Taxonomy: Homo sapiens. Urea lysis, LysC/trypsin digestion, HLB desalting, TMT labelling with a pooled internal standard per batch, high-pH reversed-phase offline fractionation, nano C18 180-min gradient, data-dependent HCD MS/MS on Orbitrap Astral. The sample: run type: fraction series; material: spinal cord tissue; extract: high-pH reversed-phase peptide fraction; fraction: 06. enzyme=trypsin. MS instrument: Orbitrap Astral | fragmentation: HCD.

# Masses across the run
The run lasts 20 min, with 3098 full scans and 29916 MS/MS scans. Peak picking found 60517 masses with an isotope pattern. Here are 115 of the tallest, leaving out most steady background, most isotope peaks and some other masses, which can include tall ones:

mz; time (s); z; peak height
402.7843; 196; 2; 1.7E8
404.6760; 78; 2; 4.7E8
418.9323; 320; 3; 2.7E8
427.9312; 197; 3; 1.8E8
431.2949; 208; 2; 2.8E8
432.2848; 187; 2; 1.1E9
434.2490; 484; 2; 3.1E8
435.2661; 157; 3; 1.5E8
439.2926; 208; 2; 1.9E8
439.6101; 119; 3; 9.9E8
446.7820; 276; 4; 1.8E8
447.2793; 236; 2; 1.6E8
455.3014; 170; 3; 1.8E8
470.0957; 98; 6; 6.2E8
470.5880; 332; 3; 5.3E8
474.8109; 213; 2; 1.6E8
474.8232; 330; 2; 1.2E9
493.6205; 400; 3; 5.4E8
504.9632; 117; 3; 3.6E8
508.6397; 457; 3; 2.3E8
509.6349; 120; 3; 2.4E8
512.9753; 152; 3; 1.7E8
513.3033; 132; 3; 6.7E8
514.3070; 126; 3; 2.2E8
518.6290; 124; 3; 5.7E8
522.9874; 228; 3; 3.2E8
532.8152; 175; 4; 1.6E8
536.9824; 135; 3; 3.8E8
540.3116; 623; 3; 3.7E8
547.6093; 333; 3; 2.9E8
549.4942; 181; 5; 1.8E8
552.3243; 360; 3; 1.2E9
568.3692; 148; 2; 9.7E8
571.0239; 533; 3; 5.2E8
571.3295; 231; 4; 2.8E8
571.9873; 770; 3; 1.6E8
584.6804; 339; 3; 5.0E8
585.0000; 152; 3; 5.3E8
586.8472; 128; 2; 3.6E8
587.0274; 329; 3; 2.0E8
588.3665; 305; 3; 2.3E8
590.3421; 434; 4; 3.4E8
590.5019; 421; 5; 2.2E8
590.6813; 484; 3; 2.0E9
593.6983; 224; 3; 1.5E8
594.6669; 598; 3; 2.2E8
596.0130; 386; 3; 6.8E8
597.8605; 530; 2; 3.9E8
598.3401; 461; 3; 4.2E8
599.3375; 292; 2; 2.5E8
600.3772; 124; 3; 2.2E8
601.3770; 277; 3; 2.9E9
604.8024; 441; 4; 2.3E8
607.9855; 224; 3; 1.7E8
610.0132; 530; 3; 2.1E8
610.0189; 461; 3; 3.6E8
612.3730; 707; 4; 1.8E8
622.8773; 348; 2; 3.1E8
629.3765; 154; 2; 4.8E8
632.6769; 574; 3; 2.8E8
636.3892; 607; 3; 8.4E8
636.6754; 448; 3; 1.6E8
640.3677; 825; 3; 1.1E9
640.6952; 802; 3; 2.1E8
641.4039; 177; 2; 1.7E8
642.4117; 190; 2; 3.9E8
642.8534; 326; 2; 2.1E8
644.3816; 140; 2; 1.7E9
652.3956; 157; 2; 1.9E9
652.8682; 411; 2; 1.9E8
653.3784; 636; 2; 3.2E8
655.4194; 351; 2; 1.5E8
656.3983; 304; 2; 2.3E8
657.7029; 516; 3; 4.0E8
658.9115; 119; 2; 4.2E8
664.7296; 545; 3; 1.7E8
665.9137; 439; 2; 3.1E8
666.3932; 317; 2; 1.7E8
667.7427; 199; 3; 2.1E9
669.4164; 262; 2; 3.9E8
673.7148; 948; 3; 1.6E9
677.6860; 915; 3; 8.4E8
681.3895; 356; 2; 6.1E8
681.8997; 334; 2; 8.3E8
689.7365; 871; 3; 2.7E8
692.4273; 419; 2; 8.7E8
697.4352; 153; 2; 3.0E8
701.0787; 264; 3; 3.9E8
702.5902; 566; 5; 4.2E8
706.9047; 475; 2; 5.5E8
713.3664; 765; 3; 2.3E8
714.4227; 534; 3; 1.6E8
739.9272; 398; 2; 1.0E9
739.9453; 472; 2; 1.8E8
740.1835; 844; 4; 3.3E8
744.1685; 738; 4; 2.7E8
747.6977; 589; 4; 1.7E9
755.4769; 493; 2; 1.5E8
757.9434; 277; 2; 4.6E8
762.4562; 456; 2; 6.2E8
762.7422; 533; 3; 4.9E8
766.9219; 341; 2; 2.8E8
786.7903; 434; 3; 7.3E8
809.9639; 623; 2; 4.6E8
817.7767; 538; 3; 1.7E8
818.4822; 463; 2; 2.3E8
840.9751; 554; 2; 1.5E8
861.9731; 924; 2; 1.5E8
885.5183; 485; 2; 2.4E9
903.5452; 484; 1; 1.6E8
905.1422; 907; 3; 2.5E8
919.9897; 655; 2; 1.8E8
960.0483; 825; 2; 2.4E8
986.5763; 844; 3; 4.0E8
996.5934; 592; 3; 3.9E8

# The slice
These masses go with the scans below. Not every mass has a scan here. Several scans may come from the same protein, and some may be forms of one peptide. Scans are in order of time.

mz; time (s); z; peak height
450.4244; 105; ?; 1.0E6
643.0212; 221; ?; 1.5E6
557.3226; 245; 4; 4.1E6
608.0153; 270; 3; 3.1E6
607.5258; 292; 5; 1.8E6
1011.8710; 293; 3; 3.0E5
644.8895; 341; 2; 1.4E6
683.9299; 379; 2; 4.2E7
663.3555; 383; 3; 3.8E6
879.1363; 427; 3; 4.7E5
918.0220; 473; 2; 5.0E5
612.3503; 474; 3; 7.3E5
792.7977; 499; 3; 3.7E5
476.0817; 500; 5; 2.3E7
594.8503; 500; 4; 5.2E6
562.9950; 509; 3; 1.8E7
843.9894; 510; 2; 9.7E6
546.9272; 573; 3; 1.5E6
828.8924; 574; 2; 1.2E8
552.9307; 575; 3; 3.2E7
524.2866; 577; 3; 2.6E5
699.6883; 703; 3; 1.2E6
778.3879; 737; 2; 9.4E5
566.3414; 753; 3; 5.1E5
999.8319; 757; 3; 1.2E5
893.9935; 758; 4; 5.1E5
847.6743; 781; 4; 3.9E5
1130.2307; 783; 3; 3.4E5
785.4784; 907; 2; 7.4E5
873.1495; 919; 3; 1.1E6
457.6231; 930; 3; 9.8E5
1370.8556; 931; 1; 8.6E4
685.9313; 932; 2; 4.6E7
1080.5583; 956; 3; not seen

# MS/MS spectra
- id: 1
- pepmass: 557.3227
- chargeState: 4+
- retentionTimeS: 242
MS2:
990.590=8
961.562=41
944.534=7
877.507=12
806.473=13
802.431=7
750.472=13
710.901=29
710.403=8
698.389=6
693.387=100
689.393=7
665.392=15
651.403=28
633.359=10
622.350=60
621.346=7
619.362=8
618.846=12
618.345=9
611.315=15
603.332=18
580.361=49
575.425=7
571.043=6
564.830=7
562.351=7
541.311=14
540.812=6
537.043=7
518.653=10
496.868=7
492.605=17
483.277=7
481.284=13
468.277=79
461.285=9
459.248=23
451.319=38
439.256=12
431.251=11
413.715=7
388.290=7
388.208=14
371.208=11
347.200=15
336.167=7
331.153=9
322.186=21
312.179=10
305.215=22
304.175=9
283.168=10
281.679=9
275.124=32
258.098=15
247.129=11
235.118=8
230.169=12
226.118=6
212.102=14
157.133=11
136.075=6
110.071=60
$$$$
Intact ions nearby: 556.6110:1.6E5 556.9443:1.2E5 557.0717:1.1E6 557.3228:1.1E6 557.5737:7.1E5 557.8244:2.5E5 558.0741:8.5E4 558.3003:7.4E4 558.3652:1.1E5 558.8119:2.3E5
Interpretation: unknown

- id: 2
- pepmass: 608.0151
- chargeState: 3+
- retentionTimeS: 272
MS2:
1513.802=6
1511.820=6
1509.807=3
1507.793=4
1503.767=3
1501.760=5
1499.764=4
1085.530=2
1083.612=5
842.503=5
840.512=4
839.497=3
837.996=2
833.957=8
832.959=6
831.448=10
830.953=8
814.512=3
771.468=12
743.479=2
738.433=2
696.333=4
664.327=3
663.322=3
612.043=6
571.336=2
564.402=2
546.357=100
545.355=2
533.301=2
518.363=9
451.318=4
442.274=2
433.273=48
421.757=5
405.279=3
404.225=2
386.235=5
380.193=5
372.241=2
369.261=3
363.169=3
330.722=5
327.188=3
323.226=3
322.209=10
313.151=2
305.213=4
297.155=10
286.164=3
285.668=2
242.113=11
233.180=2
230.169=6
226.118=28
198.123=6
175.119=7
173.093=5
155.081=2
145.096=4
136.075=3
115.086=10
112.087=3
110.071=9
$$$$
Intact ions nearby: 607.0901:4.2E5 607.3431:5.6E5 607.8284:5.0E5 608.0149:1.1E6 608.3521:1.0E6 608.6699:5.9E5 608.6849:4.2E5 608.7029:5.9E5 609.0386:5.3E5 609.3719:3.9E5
Interpretation: [TMTpro]-K[TMTpro]IFEYETQR, 0.90
Source protein: Emerin (EMD, P50402)
Fragment assignments:
ion	m/z
y1	175.119
y3	404.225
y5	696.333
y8	1085.530
b1^2+	369.261
imm R-NH3	112.087
imm Y	136.075
whole tag	305.213

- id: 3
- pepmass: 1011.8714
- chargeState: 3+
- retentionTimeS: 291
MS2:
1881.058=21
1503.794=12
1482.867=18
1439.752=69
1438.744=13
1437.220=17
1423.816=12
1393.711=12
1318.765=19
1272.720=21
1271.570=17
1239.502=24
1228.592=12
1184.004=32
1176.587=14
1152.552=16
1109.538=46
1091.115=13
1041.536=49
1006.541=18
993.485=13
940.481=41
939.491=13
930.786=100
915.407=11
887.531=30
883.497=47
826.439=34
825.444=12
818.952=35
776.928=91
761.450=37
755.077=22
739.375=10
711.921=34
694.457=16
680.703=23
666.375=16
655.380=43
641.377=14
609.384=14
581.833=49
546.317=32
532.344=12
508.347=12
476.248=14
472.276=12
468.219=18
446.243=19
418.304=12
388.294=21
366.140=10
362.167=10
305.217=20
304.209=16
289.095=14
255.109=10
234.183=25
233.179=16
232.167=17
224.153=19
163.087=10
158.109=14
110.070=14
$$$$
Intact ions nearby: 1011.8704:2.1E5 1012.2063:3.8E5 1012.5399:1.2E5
Interpretation: [TMTpro]-K[TMTpro]HGC[Carbamidomethyl]AFLVDEVQTGGGC[Carbamidomethyl]TGK[TMTpro], 0.99
Source protein: 4-aminobutyrate aminotransferase, mitochondrial (ABAT, P80404)
Fragment assignments:
ion	m/z
y2	508.347
y3	609.384
y5	826.439
y7	940.481
y8	1041.536
b4^2+	546.317
b5^2+	581.833
b6^2+	655.380
b7^2+	711.921
b8^2+	761.450
b9^2+	818.952
b10^2+	883.497
y9-NH3	1152.552
int GC[Carbamidomethyl]A	289.095
imm H	110.070
whole tag	305.217

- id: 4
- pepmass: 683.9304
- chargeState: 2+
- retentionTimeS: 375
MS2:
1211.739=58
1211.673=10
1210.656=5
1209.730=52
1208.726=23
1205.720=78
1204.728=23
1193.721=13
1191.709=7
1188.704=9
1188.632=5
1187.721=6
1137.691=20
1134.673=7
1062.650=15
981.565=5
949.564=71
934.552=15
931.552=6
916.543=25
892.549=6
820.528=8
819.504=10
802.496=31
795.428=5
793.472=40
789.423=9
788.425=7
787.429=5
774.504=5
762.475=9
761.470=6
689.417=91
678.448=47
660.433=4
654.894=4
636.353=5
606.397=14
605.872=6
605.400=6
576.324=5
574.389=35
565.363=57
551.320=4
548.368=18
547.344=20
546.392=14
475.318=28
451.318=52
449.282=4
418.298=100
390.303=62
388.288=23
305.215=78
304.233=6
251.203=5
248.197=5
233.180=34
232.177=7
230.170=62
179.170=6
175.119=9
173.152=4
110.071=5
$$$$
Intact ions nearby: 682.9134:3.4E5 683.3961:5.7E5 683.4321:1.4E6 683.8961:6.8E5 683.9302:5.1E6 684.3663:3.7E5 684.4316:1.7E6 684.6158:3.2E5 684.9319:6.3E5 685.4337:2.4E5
Interpretation: [TMTpro]-IGVDINK[TMTpro], 0.99
Source protein: Alcohol dehydrogenase class-3 (ADH5, P11766)
Fragment assignments:
ion	m/z
y1	451.318
y2	565.363
y3	678.448
y4	793.472
y5	892.549
y6	949.564
b1	418.298
b2	475.318
b3	574.389
b4	689.417
b5	802.496
b6	916.543
y3-H2O	660.433
y6-H2O	931.552
a1	390.303
a3	546.392
a5	774.504
whole tag	305.215

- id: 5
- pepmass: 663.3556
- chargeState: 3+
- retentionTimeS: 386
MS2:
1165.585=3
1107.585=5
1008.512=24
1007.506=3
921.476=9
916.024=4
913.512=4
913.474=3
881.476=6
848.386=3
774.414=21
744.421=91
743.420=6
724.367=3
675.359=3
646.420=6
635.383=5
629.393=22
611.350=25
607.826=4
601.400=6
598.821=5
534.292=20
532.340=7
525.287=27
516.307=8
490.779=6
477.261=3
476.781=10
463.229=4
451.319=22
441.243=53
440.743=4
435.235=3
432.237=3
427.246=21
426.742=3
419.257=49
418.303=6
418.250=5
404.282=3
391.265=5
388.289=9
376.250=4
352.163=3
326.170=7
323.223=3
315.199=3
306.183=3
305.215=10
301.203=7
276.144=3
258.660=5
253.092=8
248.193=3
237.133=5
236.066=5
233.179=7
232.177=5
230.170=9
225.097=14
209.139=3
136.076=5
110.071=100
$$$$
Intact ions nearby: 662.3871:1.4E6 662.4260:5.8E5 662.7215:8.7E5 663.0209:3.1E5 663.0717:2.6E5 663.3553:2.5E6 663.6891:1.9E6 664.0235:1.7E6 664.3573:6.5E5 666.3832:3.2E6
Interpretation: [TMTpro]-NPIDHVSFYC[Carbamidomethyl]K[TMTpro], 0.99
Source protein: Deoxynucleoside triphosphate triphosphohydrolase SAMHD1 (SAMHD1, Q9Y3Z3)
Fragment assignments:
ion	m/z
y1	451.319
y2	611.350
y2^2+	306.183
y3	774.414
y4	921.476
y5	1008.512
y6	1107.585
b1	419.257
b2	516.307
b3	629.393
b4	744.421
b5	881.476
b5^2+	441.243
b6^2+	490.779
b7^2+	534.292
b8^2+	607.826
b5-H2O^2+	432.237
b7-H2O^2+	525.287
b8-H2O^2+	598.821
a1	391.265
a3	601.400
int HV-CO	209.139
int DH-CO	225.097
int HV	237.133
int DH	253.092
int PID	326.170
int DHV	352.163
int PIDH	463.229
imm H	110.071
imm Y	136.076
whole tag	305.215

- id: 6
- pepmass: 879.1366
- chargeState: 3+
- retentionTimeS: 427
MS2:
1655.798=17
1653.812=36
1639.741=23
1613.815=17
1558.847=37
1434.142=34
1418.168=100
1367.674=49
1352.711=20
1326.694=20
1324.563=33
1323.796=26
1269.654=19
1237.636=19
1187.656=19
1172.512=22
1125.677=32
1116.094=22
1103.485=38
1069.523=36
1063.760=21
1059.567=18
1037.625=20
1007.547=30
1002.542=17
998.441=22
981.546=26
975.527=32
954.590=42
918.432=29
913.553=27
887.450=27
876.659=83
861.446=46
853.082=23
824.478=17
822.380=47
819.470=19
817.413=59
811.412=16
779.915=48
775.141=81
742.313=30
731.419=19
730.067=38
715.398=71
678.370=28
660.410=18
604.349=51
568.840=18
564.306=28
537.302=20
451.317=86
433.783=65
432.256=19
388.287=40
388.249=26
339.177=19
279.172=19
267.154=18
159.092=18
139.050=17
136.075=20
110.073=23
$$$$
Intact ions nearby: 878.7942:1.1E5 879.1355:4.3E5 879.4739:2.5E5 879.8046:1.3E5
Interpretation: [TMTpro]-QK[TMTpro]DGTSFGEYGGWYK[TMTpro], 0.90
Source protein: Kinesin light chain 1 (KLC1, Q07866)
Fragment assignments:
ion	m/z
y1	451.317
y12	1655.798
b4	1037.625
b8^2+	715.398
b9	1558.847
b9^2+	779.915
b10^2+	861.446
b6-H2O^2+	604.349
b7-NH3^2+	678.370
imm Y	136.075
imm W	159.092

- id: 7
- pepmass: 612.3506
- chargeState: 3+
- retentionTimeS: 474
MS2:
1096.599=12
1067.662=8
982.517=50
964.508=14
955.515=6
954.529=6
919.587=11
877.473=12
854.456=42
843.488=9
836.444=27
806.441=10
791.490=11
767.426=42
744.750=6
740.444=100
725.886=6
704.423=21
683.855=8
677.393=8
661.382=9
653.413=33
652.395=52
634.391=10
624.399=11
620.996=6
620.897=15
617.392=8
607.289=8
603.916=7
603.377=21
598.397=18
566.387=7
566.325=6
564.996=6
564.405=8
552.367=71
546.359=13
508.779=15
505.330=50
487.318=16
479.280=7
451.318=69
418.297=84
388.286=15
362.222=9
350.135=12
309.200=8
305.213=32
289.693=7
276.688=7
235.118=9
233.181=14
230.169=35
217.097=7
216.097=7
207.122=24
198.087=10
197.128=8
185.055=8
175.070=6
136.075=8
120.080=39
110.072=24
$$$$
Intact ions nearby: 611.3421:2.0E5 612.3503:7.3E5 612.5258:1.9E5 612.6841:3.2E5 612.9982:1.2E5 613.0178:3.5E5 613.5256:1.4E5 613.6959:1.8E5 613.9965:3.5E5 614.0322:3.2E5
Interpretation: [TMTpro]-ISFDSQISTTK[TMTpro], 0.99
Source protein: Laminin subunit alpha-5 (LAMA5, O15230)
Fragment assignments:
ion	m/z
y1	451.318
y2	552.367
y2^2+	276.688
y3	653.413
y4	740.444
b1	418.297
b2	505.330
b3	652.395
b4	767.426
b5	854.456
b6	982.517
b2-H2O	487.318
b3-H2O	634.391
b5-H2O	836.444
b6-H2O	964.508
a3	624.399
int SQ-H2O	198.087
int SQ	216.097
int SFD	350.135
imm F	120.080
whole tag	305.213

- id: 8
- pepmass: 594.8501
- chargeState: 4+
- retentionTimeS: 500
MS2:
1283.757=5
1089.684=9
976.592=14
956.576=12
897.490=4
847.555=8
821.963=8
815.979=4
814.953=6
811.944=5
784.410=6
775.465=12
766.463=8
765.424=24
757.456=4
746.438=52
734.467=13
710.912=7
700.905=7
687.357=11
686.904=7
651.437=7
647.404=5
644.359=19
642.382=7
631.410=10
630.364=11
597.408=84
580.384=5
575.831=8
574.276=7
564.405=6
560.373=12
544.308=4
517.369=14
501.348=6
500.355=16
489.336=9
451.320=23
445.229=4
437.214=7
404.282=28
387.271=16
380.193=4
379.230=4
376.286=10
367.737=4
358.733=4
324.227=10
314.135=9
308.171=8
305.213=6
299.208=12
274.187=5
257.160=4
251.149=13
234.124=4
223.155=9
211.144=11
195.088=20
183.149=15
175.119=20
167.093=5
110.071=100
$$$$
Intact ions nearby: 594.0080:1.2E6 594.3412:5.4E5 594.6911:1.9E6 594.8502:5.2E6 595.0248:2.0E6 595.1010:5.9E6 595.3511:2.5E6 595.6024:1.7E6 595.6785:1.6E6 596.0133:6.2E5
Interpretation: [TMTpro]-VINDPIHGHIELHPLLVR, 0.99
Source protein: Deoxynucleoside triphosphate triphosphohydrolase SAMHD1 (SAMHD1, Q9Y3Z3)
Fragment assignments:
ion	m/z
y1	175.119
y2	274.187
y3	387.271
y4	500.355
y5	597.408
y5^2+	299.208
y6	734.467
y6^2+	367.737
y7	847.555
y8	976.592
y9	1089.684
y11	1283.757
y11^2+	642.382
y12^2+	710.912
y14^2+	815.979
b1	404.282
b2	517.369
b3	631.410
b4	746.438
b6	956.576
b8^2+	575.831
b9^2+	644.359
b10^2+	700.905
b11^2+	765.424
b12^2+	821.963
y2-NH3	257.160
y5-NH3	580.384
a1	376.286
int HG-CO	167.093
int PI-CO	183.149
int HG	195.088
int PI	211.144
int IH-CO	223.155
int IH	251.149
int IHG	308.171
int PLL	324.227
int HIE	380.193
int GHIE	437.214
int IHGH	445.229
imm H	110.071
whole tag	305.213

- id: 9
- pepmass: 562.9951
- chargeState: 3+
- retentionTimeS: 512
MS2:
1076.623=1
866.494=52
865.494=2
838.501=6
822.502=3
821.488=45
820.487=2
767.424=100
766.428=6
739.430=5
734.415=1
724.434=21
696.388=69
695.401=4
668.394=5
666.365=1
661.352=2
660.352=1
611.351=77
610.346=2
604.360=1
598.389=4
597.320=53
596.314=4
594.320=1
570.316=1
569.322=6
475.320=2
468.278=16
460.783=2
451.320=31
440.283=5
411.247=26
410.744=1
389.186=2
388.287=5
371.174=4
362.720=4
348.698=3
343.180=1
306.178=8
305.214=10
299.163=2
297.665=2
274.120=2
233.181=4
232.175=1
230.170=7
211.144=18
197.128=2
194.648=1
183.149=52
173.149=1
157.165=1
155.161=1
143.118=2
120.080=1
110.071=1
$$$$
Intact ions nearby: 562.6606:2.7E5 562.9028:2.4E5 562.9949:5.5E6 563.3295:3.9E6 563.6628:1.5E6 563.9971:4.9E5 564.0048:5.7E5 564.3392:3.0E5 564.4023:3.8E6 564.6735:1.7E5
Interpretation: [TMTpro]-YEVAVPLC[Carbamidomethyl]K[TMTpro], 0.99
Source protein: Kinesin light chain 1 (KLC1, Q07866) (or a close relative)
Fragment assignments:
ion	m/z
y1	451.320
y2	611.351
y2^2+	306.178
y3	724.434
y3^2+	362.720
y4	821.488
y4^2+	411.247
y5^2+	460.783
b1	468.278
b2	597.320
b3	696.388
b4	767.424
b5	866.494
b7	1076.623
y2-NH3	594.320
y2-NH3^2+	297.665
a1	440.283
a2	569.322
a3	668.394
a4	739.430
a5	838.501
int PL-CO	183.149
int VP	197.128
int PL	211.144
int LC[Carbamidomethyl]	274.120
int PLC[Carbamidomethyl]	371.174
whole tag	305.214

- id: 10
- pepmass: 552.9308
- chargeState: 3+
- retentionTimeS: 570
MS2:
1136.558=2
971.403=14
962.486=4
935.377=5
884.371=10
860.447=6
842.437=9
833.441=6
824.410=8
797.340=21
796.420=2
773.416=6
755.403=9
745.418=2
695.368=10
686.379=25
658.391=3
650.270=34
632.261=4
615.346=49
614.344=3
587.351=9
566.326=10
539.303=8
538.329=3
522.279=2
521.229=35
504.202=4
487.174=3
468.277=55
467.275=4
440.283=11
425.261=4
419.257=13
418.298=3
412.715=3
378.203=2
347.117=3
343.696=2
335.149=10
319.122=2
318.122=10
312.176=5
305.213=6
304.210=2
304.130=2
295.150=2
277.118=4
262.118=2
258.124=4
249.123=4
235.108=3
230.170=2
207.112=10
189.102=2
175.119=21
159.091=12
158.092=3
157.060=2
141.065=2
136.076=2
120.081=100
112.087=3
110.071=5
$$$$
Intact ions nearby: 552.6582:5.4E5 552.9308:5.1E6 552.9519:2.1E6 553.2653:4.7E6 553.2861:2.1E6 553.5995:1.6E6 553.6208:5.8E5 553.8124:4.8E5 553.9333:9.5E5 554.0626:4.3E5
Interpretation: [TMTpro]-YFASSFEWC[Carbamidomethyl]R, 0.99
Source protein: F-box only protein 2 (FBXO2, Q9UK22)
Fragment assignments:
ion	m/z
y1	175.119
y2	335.149
y3	521.229
y4	650.270
y5	797.340
y6	884.371
y7	971.403
b1	468.277
b2	615.346
b3	686.379
b4	773.416
b5	860.447
b7	1136.558
y1-NH3	158.092
y2-NH3	318.122
y3-NH3	504.202
y4-H2O	632.261
b4-H2O	755.403
b5-H2O	842.437
a1	440.283
a2	587.351
a3	658.391
a4	745.418
int SF-CO	207.112
int SF	235.108
int FE-CO	249.123
int FE	277.118
int WC[Carbamidomethyl]-CO	319.122
int WC[Carbamidomethyl]	347.117
imm R-NH3	112.087
imm F	120.081
imm Y	136.076
imm W	159.091
whole tag	305.213

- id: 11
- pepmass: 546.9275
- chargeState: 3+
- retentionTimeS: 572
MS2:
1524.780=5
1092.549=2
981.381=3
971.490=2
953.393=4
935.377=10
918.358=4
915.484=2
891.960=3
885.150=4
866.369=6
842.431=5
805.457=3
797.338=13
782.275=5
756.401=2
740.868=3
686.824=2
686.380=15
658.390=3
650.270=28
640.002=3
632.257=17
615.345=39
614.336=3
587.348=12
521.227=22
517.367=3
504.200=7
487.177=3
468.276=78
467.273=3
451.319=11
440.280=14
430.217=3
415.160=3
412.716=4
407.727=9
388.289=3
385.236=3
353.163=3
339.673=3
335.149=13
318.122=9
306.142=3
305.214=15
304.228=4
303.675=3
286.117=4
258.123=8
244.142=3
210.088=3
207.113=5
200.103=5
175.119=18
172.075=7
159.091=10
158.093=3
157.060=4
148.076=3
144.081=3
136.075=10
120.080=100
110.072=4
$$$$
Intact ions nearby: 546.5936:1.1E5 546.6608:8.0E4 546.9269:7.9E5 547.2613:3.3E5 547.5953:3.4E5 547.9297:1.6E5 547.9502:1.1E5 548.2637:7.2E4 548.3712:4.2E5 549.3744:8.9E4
Compared with scan 10, the neutral mass is about 18.01 Da lighter. Recurring here: that scan's b1, b2, b3, y1, y2, y3, y4 and y5. Moved by the same mass: scan 10's b5 to 842.431, y7 to 953.393.
Interpretation: [TMTpro]-YFASS[Dehydrated]FEWC[Carbamidomethyl]R, 0.75; alternatively [TMTpro]-YFAS[Dehydrated]SFEWC[Carbamidomethyl]R, 0.10
These differ only in where the modification sits.
Source protein: F-box only protein 2 (FBXO2, Q9UK22)
Fragment assignments (top candidate):
ion	m/z
y1	175.119
y2	335.149
y3	521.227
y4	650.270
y5	797.338
y7	953.393
b1	468.276
b2	615.345
b3	686.380
b5	842.431
y1-NH3	158.093
y2-NH3	318.122
y3-NH3	504.200
y4-H2O	632.257
y7-H2O	935.377
b6-H2O	971.490
a1	440.280
a2	587.348
a3	658.390
int SS[Dehydrated]	157.060
int FAS	306.142
imm F	120.080
imm Y	136.075
imm W	159.091
whole tag	305.214

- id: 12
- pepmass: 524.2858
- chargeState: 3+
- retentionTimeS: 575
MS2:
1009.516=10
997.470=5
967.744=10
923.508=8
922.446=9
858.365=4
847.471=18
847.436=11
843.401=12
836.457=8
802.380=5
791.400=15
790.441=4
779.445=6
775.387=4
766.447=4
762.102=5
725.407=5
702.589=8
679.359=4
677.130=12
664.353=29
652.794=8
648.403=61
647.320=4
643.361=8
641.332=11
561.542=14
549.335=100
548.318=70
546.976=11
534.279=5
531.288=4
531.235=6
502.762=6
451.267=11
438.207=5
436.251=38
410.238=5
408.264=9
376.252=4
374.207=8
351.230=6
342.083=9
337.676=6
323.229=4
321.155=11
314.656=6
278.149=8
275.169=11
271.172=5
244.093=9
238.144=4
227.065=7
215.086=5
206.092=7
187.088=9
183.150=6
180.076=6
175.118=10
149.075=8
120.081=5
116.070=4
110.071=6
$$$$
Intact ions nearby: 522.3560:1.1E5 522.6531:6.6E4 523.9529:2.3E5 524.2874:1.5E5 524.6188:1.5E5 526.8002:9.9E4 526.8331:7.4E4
Interpretation: [TMTpro]-MLVMQDPIYR with an M+1 precursor, 0.99
Source protein: Carboxyl-terminal PDZ ligand of neuronal nitric oxide synthase protein (NOS1AP, O75052)
Fragment assignments:
ion	m/z
y1	175.118
y3	451.267
y4	548.318
y6	791.400
y7	922.446
b1	436.251
b2	549.335
b3	648.403
b4	779.445
y2-NH3	321.155
y4-NH3	531.288
a1	408.264
int QD	244.093
int PIY	374.207

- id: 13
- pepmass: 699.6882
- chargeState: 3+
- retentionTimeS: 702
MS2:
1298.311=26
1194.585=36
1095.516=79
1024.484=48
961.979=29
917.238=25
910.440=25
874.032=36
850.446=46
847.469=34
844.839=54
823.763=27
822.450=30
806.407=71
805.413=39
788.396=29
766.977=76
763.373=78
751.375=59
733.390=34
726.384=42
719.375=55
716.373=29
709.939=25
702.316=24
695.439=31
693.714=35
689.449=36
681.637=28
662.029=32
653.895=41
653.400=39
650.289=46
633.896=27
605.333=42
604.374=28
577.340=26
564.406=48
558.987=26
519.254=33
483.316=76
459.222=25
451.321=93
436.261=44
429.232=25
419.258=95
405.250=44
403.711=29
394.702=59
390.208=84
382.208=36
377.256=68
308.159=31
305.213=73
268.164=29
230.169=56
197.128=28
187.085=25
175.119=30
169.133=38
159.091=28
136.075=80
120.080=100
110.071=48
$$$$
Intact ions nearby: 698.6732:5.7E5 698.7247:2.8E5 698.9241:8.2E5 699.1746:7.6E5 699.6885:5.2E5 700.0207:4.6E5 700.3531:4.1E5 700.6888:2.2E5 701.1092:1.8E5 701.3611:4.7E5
Interpretation: [TMTpro]-NWNSPVANFIMESQR, 0.99
Source protein: Aspartate--tRNA ligase, mitochondrial (DARS2, Q6PI48)
Fragment assignments:
ion	m/z
y1	175.119
y3	390.208
y4	519.254
y5	650.289
y6	763.373
y7	910.440
y8	1024.484
y9	1095.516
y10	1194.585
b1	419.258
b2	605.333
b3	719.375
b4	806.407
b4-H2O	788.396
a2	577.340
int PVA	268.164
int PVAN	382.208
imm F	120.080
imm W	159.091
whole tag	305.213

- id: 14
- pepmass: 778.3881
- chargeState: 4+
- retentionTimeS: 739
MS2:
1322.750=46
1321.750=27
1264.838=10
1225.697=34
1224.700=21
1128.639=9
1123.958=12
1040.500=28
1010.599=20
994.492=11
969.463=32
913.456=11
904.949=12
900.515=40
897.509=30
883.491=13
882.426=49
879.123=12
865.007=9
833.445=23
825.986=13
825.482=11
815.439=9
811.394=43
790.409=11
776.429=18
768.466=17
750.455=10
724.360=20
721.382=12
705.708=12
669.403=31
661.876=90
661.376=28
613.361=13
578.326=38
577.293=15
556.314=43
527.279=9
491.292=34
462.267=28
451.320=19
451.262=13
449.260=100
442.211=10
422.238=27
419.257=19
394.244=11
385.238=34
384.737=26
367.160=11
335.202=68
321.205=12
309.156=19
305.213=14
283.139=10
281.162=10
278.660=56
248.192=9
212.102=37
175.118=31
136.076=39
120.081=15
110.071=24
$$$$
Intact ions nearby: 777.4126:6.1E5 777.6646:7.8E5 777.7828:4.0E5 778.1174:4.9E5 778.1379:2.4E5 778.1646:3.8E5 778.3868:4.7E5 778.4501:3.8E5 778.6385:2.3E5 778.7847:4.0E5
Interpretation: [TMTpro]-WSPTGPGTNNPNANLMLASASFDSTVR with an M+1 precursor, 0.90
Source protein: F-box-like/WD repeat-containing protein TBL1XR1 (TBL1XR1, Q9BZK7)
Fragment assignments:
ion	m/z
y1	175.118
y4	462.267
y5	577.293
y6	724.360
y7	811.394
y8	882.426
y9	969.463
y10	1040.500
b1	491.292
b2	578.326
b4	776.429
b5	833.445
b5-H2O	815.439
int GPG	212.102
int PNA	283.139
imm F	120.081
whole tag	305.213

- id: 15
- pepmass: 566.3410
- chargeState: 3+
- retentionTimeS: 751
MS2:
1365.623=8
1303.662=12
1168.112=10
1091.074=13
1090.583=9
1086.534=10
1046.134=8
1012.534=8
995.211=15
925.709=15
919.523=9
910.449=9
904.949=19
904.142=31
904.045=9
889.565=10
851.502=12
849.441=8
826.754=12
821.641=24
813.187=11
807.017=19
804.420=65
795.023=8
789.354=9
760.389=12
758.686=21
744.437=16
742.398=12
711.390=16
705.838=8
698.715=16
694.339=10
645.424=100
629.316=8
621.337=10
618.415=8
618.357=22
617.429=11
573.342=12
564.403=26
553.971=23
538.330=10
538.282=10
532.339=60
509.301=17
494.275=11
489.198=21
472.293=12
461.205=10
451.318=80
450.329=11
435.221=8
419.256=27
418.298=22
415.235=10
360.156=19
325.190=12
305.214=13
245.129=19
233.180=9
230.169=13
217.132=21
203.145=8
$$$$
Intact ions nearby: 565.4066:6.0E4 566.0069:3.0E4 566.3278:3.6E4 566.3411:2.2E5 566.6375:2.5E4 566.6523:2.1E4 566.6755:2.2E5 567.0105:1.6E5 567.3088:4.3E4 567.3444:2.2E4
Interpretation: [TMTpro]-INIPFDELK[TMTpro], 0.95
Source protein: GDP-Man:Man(3)GlcNAc(2)-PP-Dol alpha-1,2-mannosyltransferase (ALG11, Q2TAA5)
Fragment assignments:
ion	m/z
y1	451.318
y2	564.403
b1	418.298
b2	532.339
b3	645.424
a3	617.429
int PFD	360.156
int PFDE	489.198
whole tag	305.214

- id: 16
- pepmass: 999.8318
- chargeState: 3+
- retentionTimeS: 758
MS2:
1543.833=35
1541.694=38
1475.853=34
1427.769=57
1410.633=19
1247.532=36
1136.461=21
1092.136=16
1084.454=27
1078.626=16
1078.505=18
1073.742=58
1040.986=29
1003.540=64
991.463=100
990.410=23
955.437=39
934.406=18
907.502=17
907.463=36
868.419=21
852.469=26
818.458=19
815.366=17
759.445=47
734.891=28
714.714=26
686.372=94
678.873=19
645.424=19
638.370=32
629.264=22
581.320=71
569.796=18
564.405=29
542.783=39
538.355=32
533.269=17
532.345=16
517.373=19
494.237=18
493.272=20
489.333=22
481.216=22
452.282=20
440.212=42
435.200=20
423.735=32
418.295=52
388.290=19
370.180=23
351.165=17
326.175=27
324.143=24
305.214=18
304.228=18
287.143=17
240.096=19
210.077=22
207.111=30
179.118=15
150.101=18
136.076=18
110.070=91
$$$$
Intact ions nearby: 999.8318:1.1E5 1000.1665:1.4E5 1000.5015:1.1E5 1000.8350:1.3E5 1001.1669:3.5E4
Interpretation: [TMTpro]-FWAHEHWGLDDPADVMTFSK[TMTpro], 0.90
Source protein: 4-aminobutyrate aminotransferase, mitochondrial (ABAT, P80404)
Fragment assignments:
ion	m/z
y2	538.355
b1	452.282
b2	638.370
b4^2+	423.735
b14^2+	991.463
b15^2+	1040.986
imm H	110.070
whole tag	305.214

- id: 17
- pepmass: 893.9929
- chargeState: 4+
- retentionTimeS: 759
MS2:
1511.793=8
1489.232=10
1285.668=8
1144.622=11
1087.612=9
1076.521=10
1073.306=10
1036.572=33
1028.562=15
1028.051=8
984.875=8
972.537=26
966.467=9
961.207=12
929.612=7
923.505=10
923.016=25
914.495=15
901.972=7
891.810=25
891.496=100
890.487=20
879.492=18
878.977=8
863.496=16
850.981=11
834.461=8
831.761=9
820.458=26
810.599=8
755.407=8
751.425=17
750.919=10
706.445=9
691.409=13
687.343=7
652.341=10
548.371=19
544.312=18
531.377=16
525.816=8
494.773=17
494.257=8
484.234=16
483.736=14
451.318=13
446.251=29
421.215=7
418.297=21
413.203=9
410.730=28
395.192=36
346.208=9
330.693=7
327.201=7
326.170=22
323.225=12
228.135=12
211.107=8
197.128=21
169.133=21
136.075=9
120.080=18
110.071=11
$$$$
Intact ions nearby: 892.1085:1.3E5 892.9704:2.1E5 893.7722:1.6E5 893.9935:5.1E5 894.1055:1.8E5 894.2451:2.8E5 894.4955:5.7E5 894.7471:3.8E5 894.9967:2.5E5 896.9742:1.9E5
Interpretation: [TMTpro]-ILC[Carbamidomethyl]EAPVESVVQVSGTVISRPAGQENPK[TMTpro], 0.99
Source protein: Aspartate--tRNA ligase, mitochondrial (DARS2, Q6PI48)
Fragment assignments:
ion	m/z
y1	451.318
y2	548.371
y8	1144.622
y11^2+	750.919
y13^2+	850.981
y14^2+	879.492
y15^2+	923.016
y16^2+	972.537
y17^2+	1036.572
b1	418.297
b2	531.377
b3	691.409
b4	820.458
b5	891.496
b7	1087.612
y15-NH3^2+	914.495
y17-NH3^2+	1028.051
b9-H2O	1285.668
a5	863.496
int PVE	326.170
int VVQ	327.201
int PVES	413.203
y11^2+ isotope	751.425

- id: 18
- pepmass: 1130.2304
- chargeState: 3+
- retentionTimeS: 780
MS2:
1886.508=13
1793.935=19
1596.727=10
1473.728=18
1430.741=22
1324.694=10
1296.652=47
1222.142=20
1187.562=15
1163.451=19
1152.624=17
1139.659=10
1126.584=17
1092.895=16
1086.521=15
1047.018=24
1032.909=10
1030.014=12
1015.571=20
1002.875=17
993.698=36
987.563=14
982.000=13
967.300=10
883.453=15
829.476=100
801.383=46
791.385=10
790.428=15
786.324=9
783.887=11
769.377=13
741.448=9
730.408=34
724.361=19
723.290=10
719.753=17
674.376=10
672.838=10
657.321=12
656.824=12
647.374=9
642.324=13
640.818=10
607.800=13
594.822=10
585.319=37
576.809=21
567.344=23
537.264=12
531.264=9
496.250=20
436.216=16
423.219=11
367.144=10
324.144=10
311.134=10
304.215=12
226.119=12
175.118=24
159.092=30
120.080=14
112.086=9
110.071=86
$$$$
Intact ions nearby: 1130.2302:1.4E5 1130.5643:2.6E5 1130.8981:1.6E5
Interpretation: [TMTpro]-YVYVWHC[Carbamidomethyl]PQGPGLETPLVADTSGAYFR with an M+1 precursor, 0.90
Source protein: FAD-dependent oxidoreductase domain-containing protein 1 (FOXRED1, Q96CU9)
Fragment assignments:
ion	m/z
y1	175.118
y7	801.383
y10	1086.521
y12	1296.652
b2	567.344
b3	730.408
b4	829.476
b5	1015.571
b6	1152.624
b6^2+	576.809
b7^2+	656.824
b9^2+	769.377
y20-NH3^2+	1030.014
a5	987.563
int PQ	226.119
int WH	324.144
imm H	110.071
imm R-NH3	112.086
imm F	120.080
imm W	159.092
b7^2+ isotope	657.321

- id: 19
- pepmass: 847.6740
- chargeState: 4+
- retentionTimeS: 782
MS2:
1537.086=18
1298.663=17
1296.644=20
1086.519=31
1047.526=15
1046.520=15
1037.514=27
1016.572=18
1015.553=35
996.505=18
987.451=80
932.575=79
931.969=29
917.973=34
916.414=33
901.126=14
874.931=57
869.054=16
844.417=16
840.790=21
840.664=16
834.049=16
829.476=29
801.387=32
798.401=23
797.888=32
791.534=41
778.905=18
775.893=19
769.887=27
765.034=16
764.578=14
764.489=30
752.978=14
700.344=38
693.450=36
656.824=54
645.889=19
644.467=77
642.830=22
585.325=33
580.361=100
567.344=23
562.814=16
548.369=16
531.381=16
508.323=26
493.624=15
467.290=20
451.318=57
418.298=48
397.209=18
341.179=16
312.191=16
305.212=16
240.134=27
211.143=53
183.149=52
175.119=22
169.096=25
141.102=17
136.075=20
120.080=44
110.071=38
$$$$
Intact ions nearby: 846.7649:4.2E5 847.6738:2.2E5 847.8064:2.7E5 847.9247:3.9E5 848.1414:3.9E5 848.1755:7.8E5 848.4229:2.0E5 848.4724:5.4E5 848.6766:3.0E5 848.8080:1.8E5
Interpretation: [TMTpro]-YVYVWHC[Carbamidomethyl]PQGPGLETPLVADTSGAYFR, 0.99
Source protein: FAD-dependent oxidoreductase domain-containing protein 1 (FOXRED1, Q96CU9)
Fragment assignments:
ion	m/z
y1	175.119
y6	700.344
y7	801.387
y8	916.414
y9	987.451
y10	1086.519
y12	1296.644
b2	567.344
b4	829.476
b5	1015.553
b7^2+	656.824
b10^2+	797.888
b12^2+	874.931
b15^2+	1046.520
b15-H2O^2+	1037.514
int TPL	312.191
int PGLE	397.209
imm H	110.071
imm F	120.080
imm Y	136.075
whole tag	305.212

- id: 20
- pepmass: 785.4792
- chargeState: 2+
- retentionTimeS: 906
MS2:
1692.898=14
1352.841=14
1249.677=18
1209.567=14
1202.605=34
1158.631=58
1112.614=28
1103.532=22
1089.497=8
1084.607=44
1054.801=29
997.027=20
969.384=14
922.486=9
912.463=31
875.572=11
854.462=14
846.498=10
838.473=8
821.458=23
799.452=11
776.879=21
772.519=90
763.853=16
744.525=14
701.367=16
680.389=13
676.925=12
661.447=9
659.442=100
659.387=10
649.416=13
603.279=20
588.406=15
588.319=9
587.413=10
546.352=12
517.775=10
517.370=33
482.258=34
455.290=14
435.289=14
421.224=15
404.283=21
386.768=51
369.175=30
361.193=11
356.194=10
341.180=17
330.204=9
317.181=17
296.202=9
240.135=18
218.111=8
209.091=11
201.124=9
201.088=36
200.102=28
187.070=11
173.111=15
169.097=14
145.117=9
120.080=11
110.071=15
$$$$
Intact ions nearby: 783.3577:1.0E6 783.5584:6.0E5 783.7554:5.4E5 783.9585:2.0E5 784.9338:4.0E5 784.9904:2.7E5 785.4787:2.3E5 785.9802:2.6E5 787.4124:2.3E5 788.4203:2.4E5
Interpretation: [TMTpro]-VLAALPAAELVQA, 0.99
Source protein: F-box only protein 2 (FBXO2, Q9UK22)
Fragment assignments:
ion	m/z
y2	218.111
y3	317.181
b1	404.283
b2	517.370
b3	588.406
b4	659.442
b5	772.519
b11	1352.841
y2-H2O	200.102
y2-NH3	201.088
a5	744.525
int PAA	240.135
int PAAE	369.175
int PAAEL	482.258

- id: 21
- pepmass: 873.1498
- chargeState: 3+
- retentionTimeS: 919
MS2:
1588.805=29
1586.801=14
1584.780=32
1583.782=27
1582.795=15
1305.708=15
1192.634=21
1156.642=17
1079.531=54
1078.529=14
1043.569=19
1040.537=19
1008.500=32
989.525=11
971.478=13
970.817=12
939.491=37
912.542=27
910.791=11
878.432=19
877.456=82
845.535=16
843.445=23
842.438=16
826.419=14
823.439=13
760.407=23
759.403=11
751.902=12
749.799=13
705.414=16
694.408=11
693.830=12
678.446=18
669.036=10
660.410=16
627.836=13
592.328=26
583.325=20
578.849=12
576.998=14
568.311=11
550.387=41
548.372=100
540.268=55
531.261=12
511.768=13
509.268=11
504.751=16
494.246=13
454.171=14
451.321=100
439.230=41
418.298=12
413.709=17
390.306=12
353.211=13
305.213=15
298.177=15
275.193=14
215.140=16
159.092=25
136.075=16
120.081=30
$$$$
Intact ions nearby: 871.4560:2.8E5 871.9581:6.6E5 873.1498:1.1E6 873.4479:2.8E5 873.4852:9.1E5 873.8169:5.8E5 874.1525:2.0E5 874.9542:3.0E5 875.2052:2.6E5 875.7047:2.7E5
Interpretation: [TMTpro]-EGTIGDMAILGITESFQVK[TMTpro], 0.99
Source protein: T-complex protein 1 subunit beta (CCT2, P78371)
Fragment assignments:
ion	m/z
y1	451.321
y2	550.387
y3	678.446
y5	912.542
b3	592.328
b4	705.414
b6	877.456
b7	1008.500
b8	1079.531
b9	1192.634
b10	1305.708
imm F	120.081
whole tag	305.213

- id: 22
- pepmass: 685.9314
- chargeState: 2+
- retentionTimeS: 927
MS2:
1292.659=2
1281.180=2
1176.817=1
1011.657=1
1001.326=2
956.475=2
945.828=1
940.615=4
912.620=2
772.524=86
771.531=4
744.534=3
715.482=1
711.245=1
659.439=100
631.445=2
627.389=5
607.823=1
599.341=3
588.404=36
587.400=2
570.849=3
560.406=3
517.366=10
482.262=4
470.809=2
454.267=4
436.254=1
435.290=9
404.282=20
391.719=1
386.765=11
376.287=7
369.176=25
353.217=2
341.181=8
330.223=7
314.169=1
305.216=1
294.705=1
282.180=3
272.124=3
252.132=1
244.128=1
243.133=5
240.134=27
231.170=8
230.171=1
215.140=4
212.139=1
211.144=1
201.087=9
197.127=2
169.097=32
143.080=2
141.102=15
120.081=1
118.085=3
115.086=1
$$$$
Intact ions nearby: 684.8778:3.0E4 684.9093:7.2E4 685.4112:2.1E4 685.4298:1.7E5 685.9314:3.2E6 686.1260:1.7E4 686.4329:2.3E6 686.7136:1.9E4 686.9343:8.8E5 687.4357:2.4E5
Against scan 20, the neutral mass is about 199.10 Da lighter. Recurring here: that scan's b1, b2, b3, b4 and b5. Moved by the same mass: scan 20's y3 to 118.085 (y1 here).
Interpretation: [TMTpro]-VLAALPAAELV, 0.99
Source protein: F-box only protein 2 (FBXO2, Q9UK22)
Fragment assignments:
ion	m/z
y1	118.085
y2	231.170
y6	599.341
b1	404.282
b2	517.366
b3	588.404
b4	659.439
b5	772.524
b7	940.615
b8	1011.657
a1	376.287
a3	560.406
a4	631.445
a5	744.534
a7	912.620
int AA-CO	115.086
int PA-CO	141.102
int AA	143.080
int PA	169.097
int AE	201.087
int LP	211.144
int EL-CO	215.140
int PAA	240.134
int EL	243.133
int AAE	272.124
int ALP	282.180
int AEL	314.169
int AALP	353.217
int PAAE	369.176
int PAAEL	482.262
whole tag	305.216

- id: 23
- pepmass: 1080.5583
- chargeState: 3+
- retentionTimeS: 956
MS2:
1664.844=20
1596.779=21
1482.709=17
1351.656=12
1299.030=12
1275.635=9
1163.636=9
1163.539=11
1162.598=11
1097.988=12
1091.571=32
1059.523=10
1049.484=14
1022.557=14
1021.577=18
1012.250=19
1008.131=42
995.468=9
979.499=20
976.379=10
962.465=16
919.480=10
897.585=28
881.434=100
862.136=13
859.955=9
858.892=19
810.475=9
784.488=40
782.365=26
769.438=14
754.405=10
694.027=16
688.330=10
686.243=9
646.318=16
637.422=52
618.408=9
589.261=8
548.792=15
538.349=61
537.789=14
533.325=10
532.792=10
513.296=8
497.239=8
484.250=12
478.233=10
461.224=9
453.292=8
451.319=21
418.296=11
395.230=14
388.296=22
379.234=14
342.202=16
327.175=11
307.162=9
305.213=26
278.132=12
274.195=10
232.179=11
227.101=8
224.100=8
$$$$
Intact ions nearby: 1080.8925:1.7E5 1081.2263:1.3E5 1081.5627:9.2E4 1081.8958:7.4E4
Interpretation: [TMTpro]-C[Carbamidomethyl]STEVPLMC[Carbamidomethyl]VNYDQLDLLFVSK[TMTpro], 0.90
Source protein: Serine/threonine-protein kinase B-raf (BRAF, P15056)
Fragment assignments:
ion	m/z
y1	451.319
y2	538.349
y3	637.422
y4	784.488
b4	782.365
b5	881.434
b7	1091.571
int LDL	342.202
whole tag	305.213

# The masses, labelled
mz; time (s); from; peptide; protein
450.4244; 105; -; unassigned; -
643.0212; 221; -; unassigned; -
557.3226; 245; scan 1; unassigned; -
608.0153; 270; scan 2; [TMTpro]-K[TMTpro]IFEYETQR; EMD
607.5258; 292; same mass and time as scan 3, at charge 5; [TMTpro]-K[TMTpro]HGC[Carbamidomethyl]AFLVDEVQTGGGC[Carbamidomethyl]TGK[TMTpro]; ABAT
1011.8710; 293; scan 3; [TMTpro]-K[TMTpro]HGC[Carbamidomethyl]AFLVDEVQTGGGC[Carbamidomethyl]TGK[TMTpro]; ABAT
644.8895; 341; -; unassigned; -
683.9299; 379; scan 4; [TMTpro]-IGVDINK[TMTpro]; ADH5
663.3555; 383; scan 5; [TMTpro]-NPIDHVSFYC[Carbamidomethyl]K[TMTpro]; SAMHD1
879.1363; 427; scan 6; [TMTpro]-QK[TMTpro]DGTSFGEYGGWYK[TMTpro]; KLC1
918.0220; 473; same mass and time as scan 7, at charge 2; [TMTpro]-ISFDSQISTTK[TMTpro]; LAMA5
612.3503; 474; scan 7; [TMTpro]-ISFDSQISTTK[TMTpro]; LAMA5
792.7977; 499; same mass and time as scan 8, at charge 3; [TMTpro]-VINDPIHGHIELHPLLVR; SAMHD1
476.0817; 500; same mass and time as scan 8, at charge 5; [TMTpro]-VINDPIHGHIELHPLLVR; SAMHD1
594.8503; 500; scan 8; [TMTpro]-VINDPIHGHIELHPLLVR; SAMHD1
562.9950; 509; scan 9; [TMTpro]-YEVAVPLC[Carbamidomethyl]K[TMTpro]; KLC1 (or a close relative)
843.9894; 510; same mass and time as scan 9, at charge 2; [TMTpro]-YEVAVPLC[Carbamidomethyl]K[TMTpro]; KLC1 (or a close relative)
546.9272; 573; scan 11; [TMTpro]-YFASS[Dehydrated]FEWC[Carbamidomethyl]R (site uncertain); FBXO2
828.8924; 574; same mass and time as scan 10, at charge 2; [TMTpro]-YFASSFEWC[Carbamidomethyl]R; FBXO2
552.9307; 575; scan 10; [TMTpro]-YFASSFEWC[Carbamidomethyl]R; FBXO2
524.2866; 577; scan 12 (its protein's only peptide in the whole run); [TMTpro]-MLVMQDPIYR with an M+1 precursor; NOS1AP (rests on one peptide)
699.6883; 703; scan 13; [TMTpro]-NWNSPVANFIMESQR; DARS2
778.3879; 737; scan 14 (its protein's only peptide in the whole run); [TMTpro]-WSPTGPGTNNPNANLMLASASFDSTVR with an M+1 precursor; TBL1XR1 (rests on one peptide)
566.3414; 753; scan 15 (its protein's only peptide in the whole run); [TMTpro]-INIPFDELK[TMTpro]; ALG11 (rests on one peptide)
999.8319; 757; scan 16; [TMTpro]-FWAHEHWGLDDPADVMTFSK[TMTpro]; ABAT
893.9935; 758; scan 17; [TMTpro]-ILC[Carbamidomethyl]EAPVESVVQVSGTVISRPAGQENPK[TMTpro]; DARS2
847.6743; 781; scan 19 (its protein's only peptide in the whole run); [TMTpro]-YVYVWHC[Carbamidomethyl]PQGPGLETPLVADTSGAYFR; FOXRED1 (rests on one peptide)
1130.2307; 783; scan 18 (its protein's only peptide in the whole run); [TMTpro]-YVYVWHC[Carbamidomethyl]PQGPGLETPLVADTSGAYFR with an M+1 precursor; FOXRED1 (rests on one peptide)
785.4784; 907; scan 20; [TMTpro]-VLAALPAAELVQA; FBXO2
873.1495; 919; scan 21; [TMTpro]-EGTIGDMAILGITESFQVK[TMTpro]; CCT2
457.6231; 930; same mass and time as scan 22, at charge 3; [TMTpro]-VLAALPAAELV; FBXO2
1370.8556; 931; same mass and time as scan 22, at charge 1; [TMTpro]-VLAALPAAELV; FBXO2
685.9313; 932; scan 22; [TMTpro]-VLAALPAAELV; FBXO2
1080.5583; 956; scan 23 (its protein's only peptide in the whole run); [TMTpro]-C[Carbamidomethyl]STEVPLMC[Carbamidomethyl]VNYDQLDLLFVSK[TMTpro]; BRAF (rests on one peptide)

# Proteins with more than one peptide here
- Scans 3 and 16: 2 peptides of 4-aminobutyrate aminotransferase, mitochondrial (ABAT, P80404). These scans cover residues 318-357 of its 500 residues.
- Scans 5 and 8: 2 peptides of Deoxynucleoside triphosphate triphosphohydrolase SAMHD1 (SAMHD1, Q9Y3Z3). These scans cover residues 117-134 and 513-523 of its 626 residues.
- Scans 6 and 9: 2 peptides of Kinesin light chain 1 (KLC1, Q07866). These scans cover residues 229-237 and 440-454 of its 573 residues. 1 of the peptides could also come from a close relative.
- Scans 10, 11, 20 and 22: 3 peptides of F-box only protein 2 (FBXO2, Q9UK22). These scans cover residues 58-70 and 168-177 of its 296 residues.
- Scans 13 and 17: 2 peptides of Aspartate--tRNA ligase, mitochondrial (DARS2, Q6PI48). These scans cover residues 106-133 and 409-423 of its 645 residues.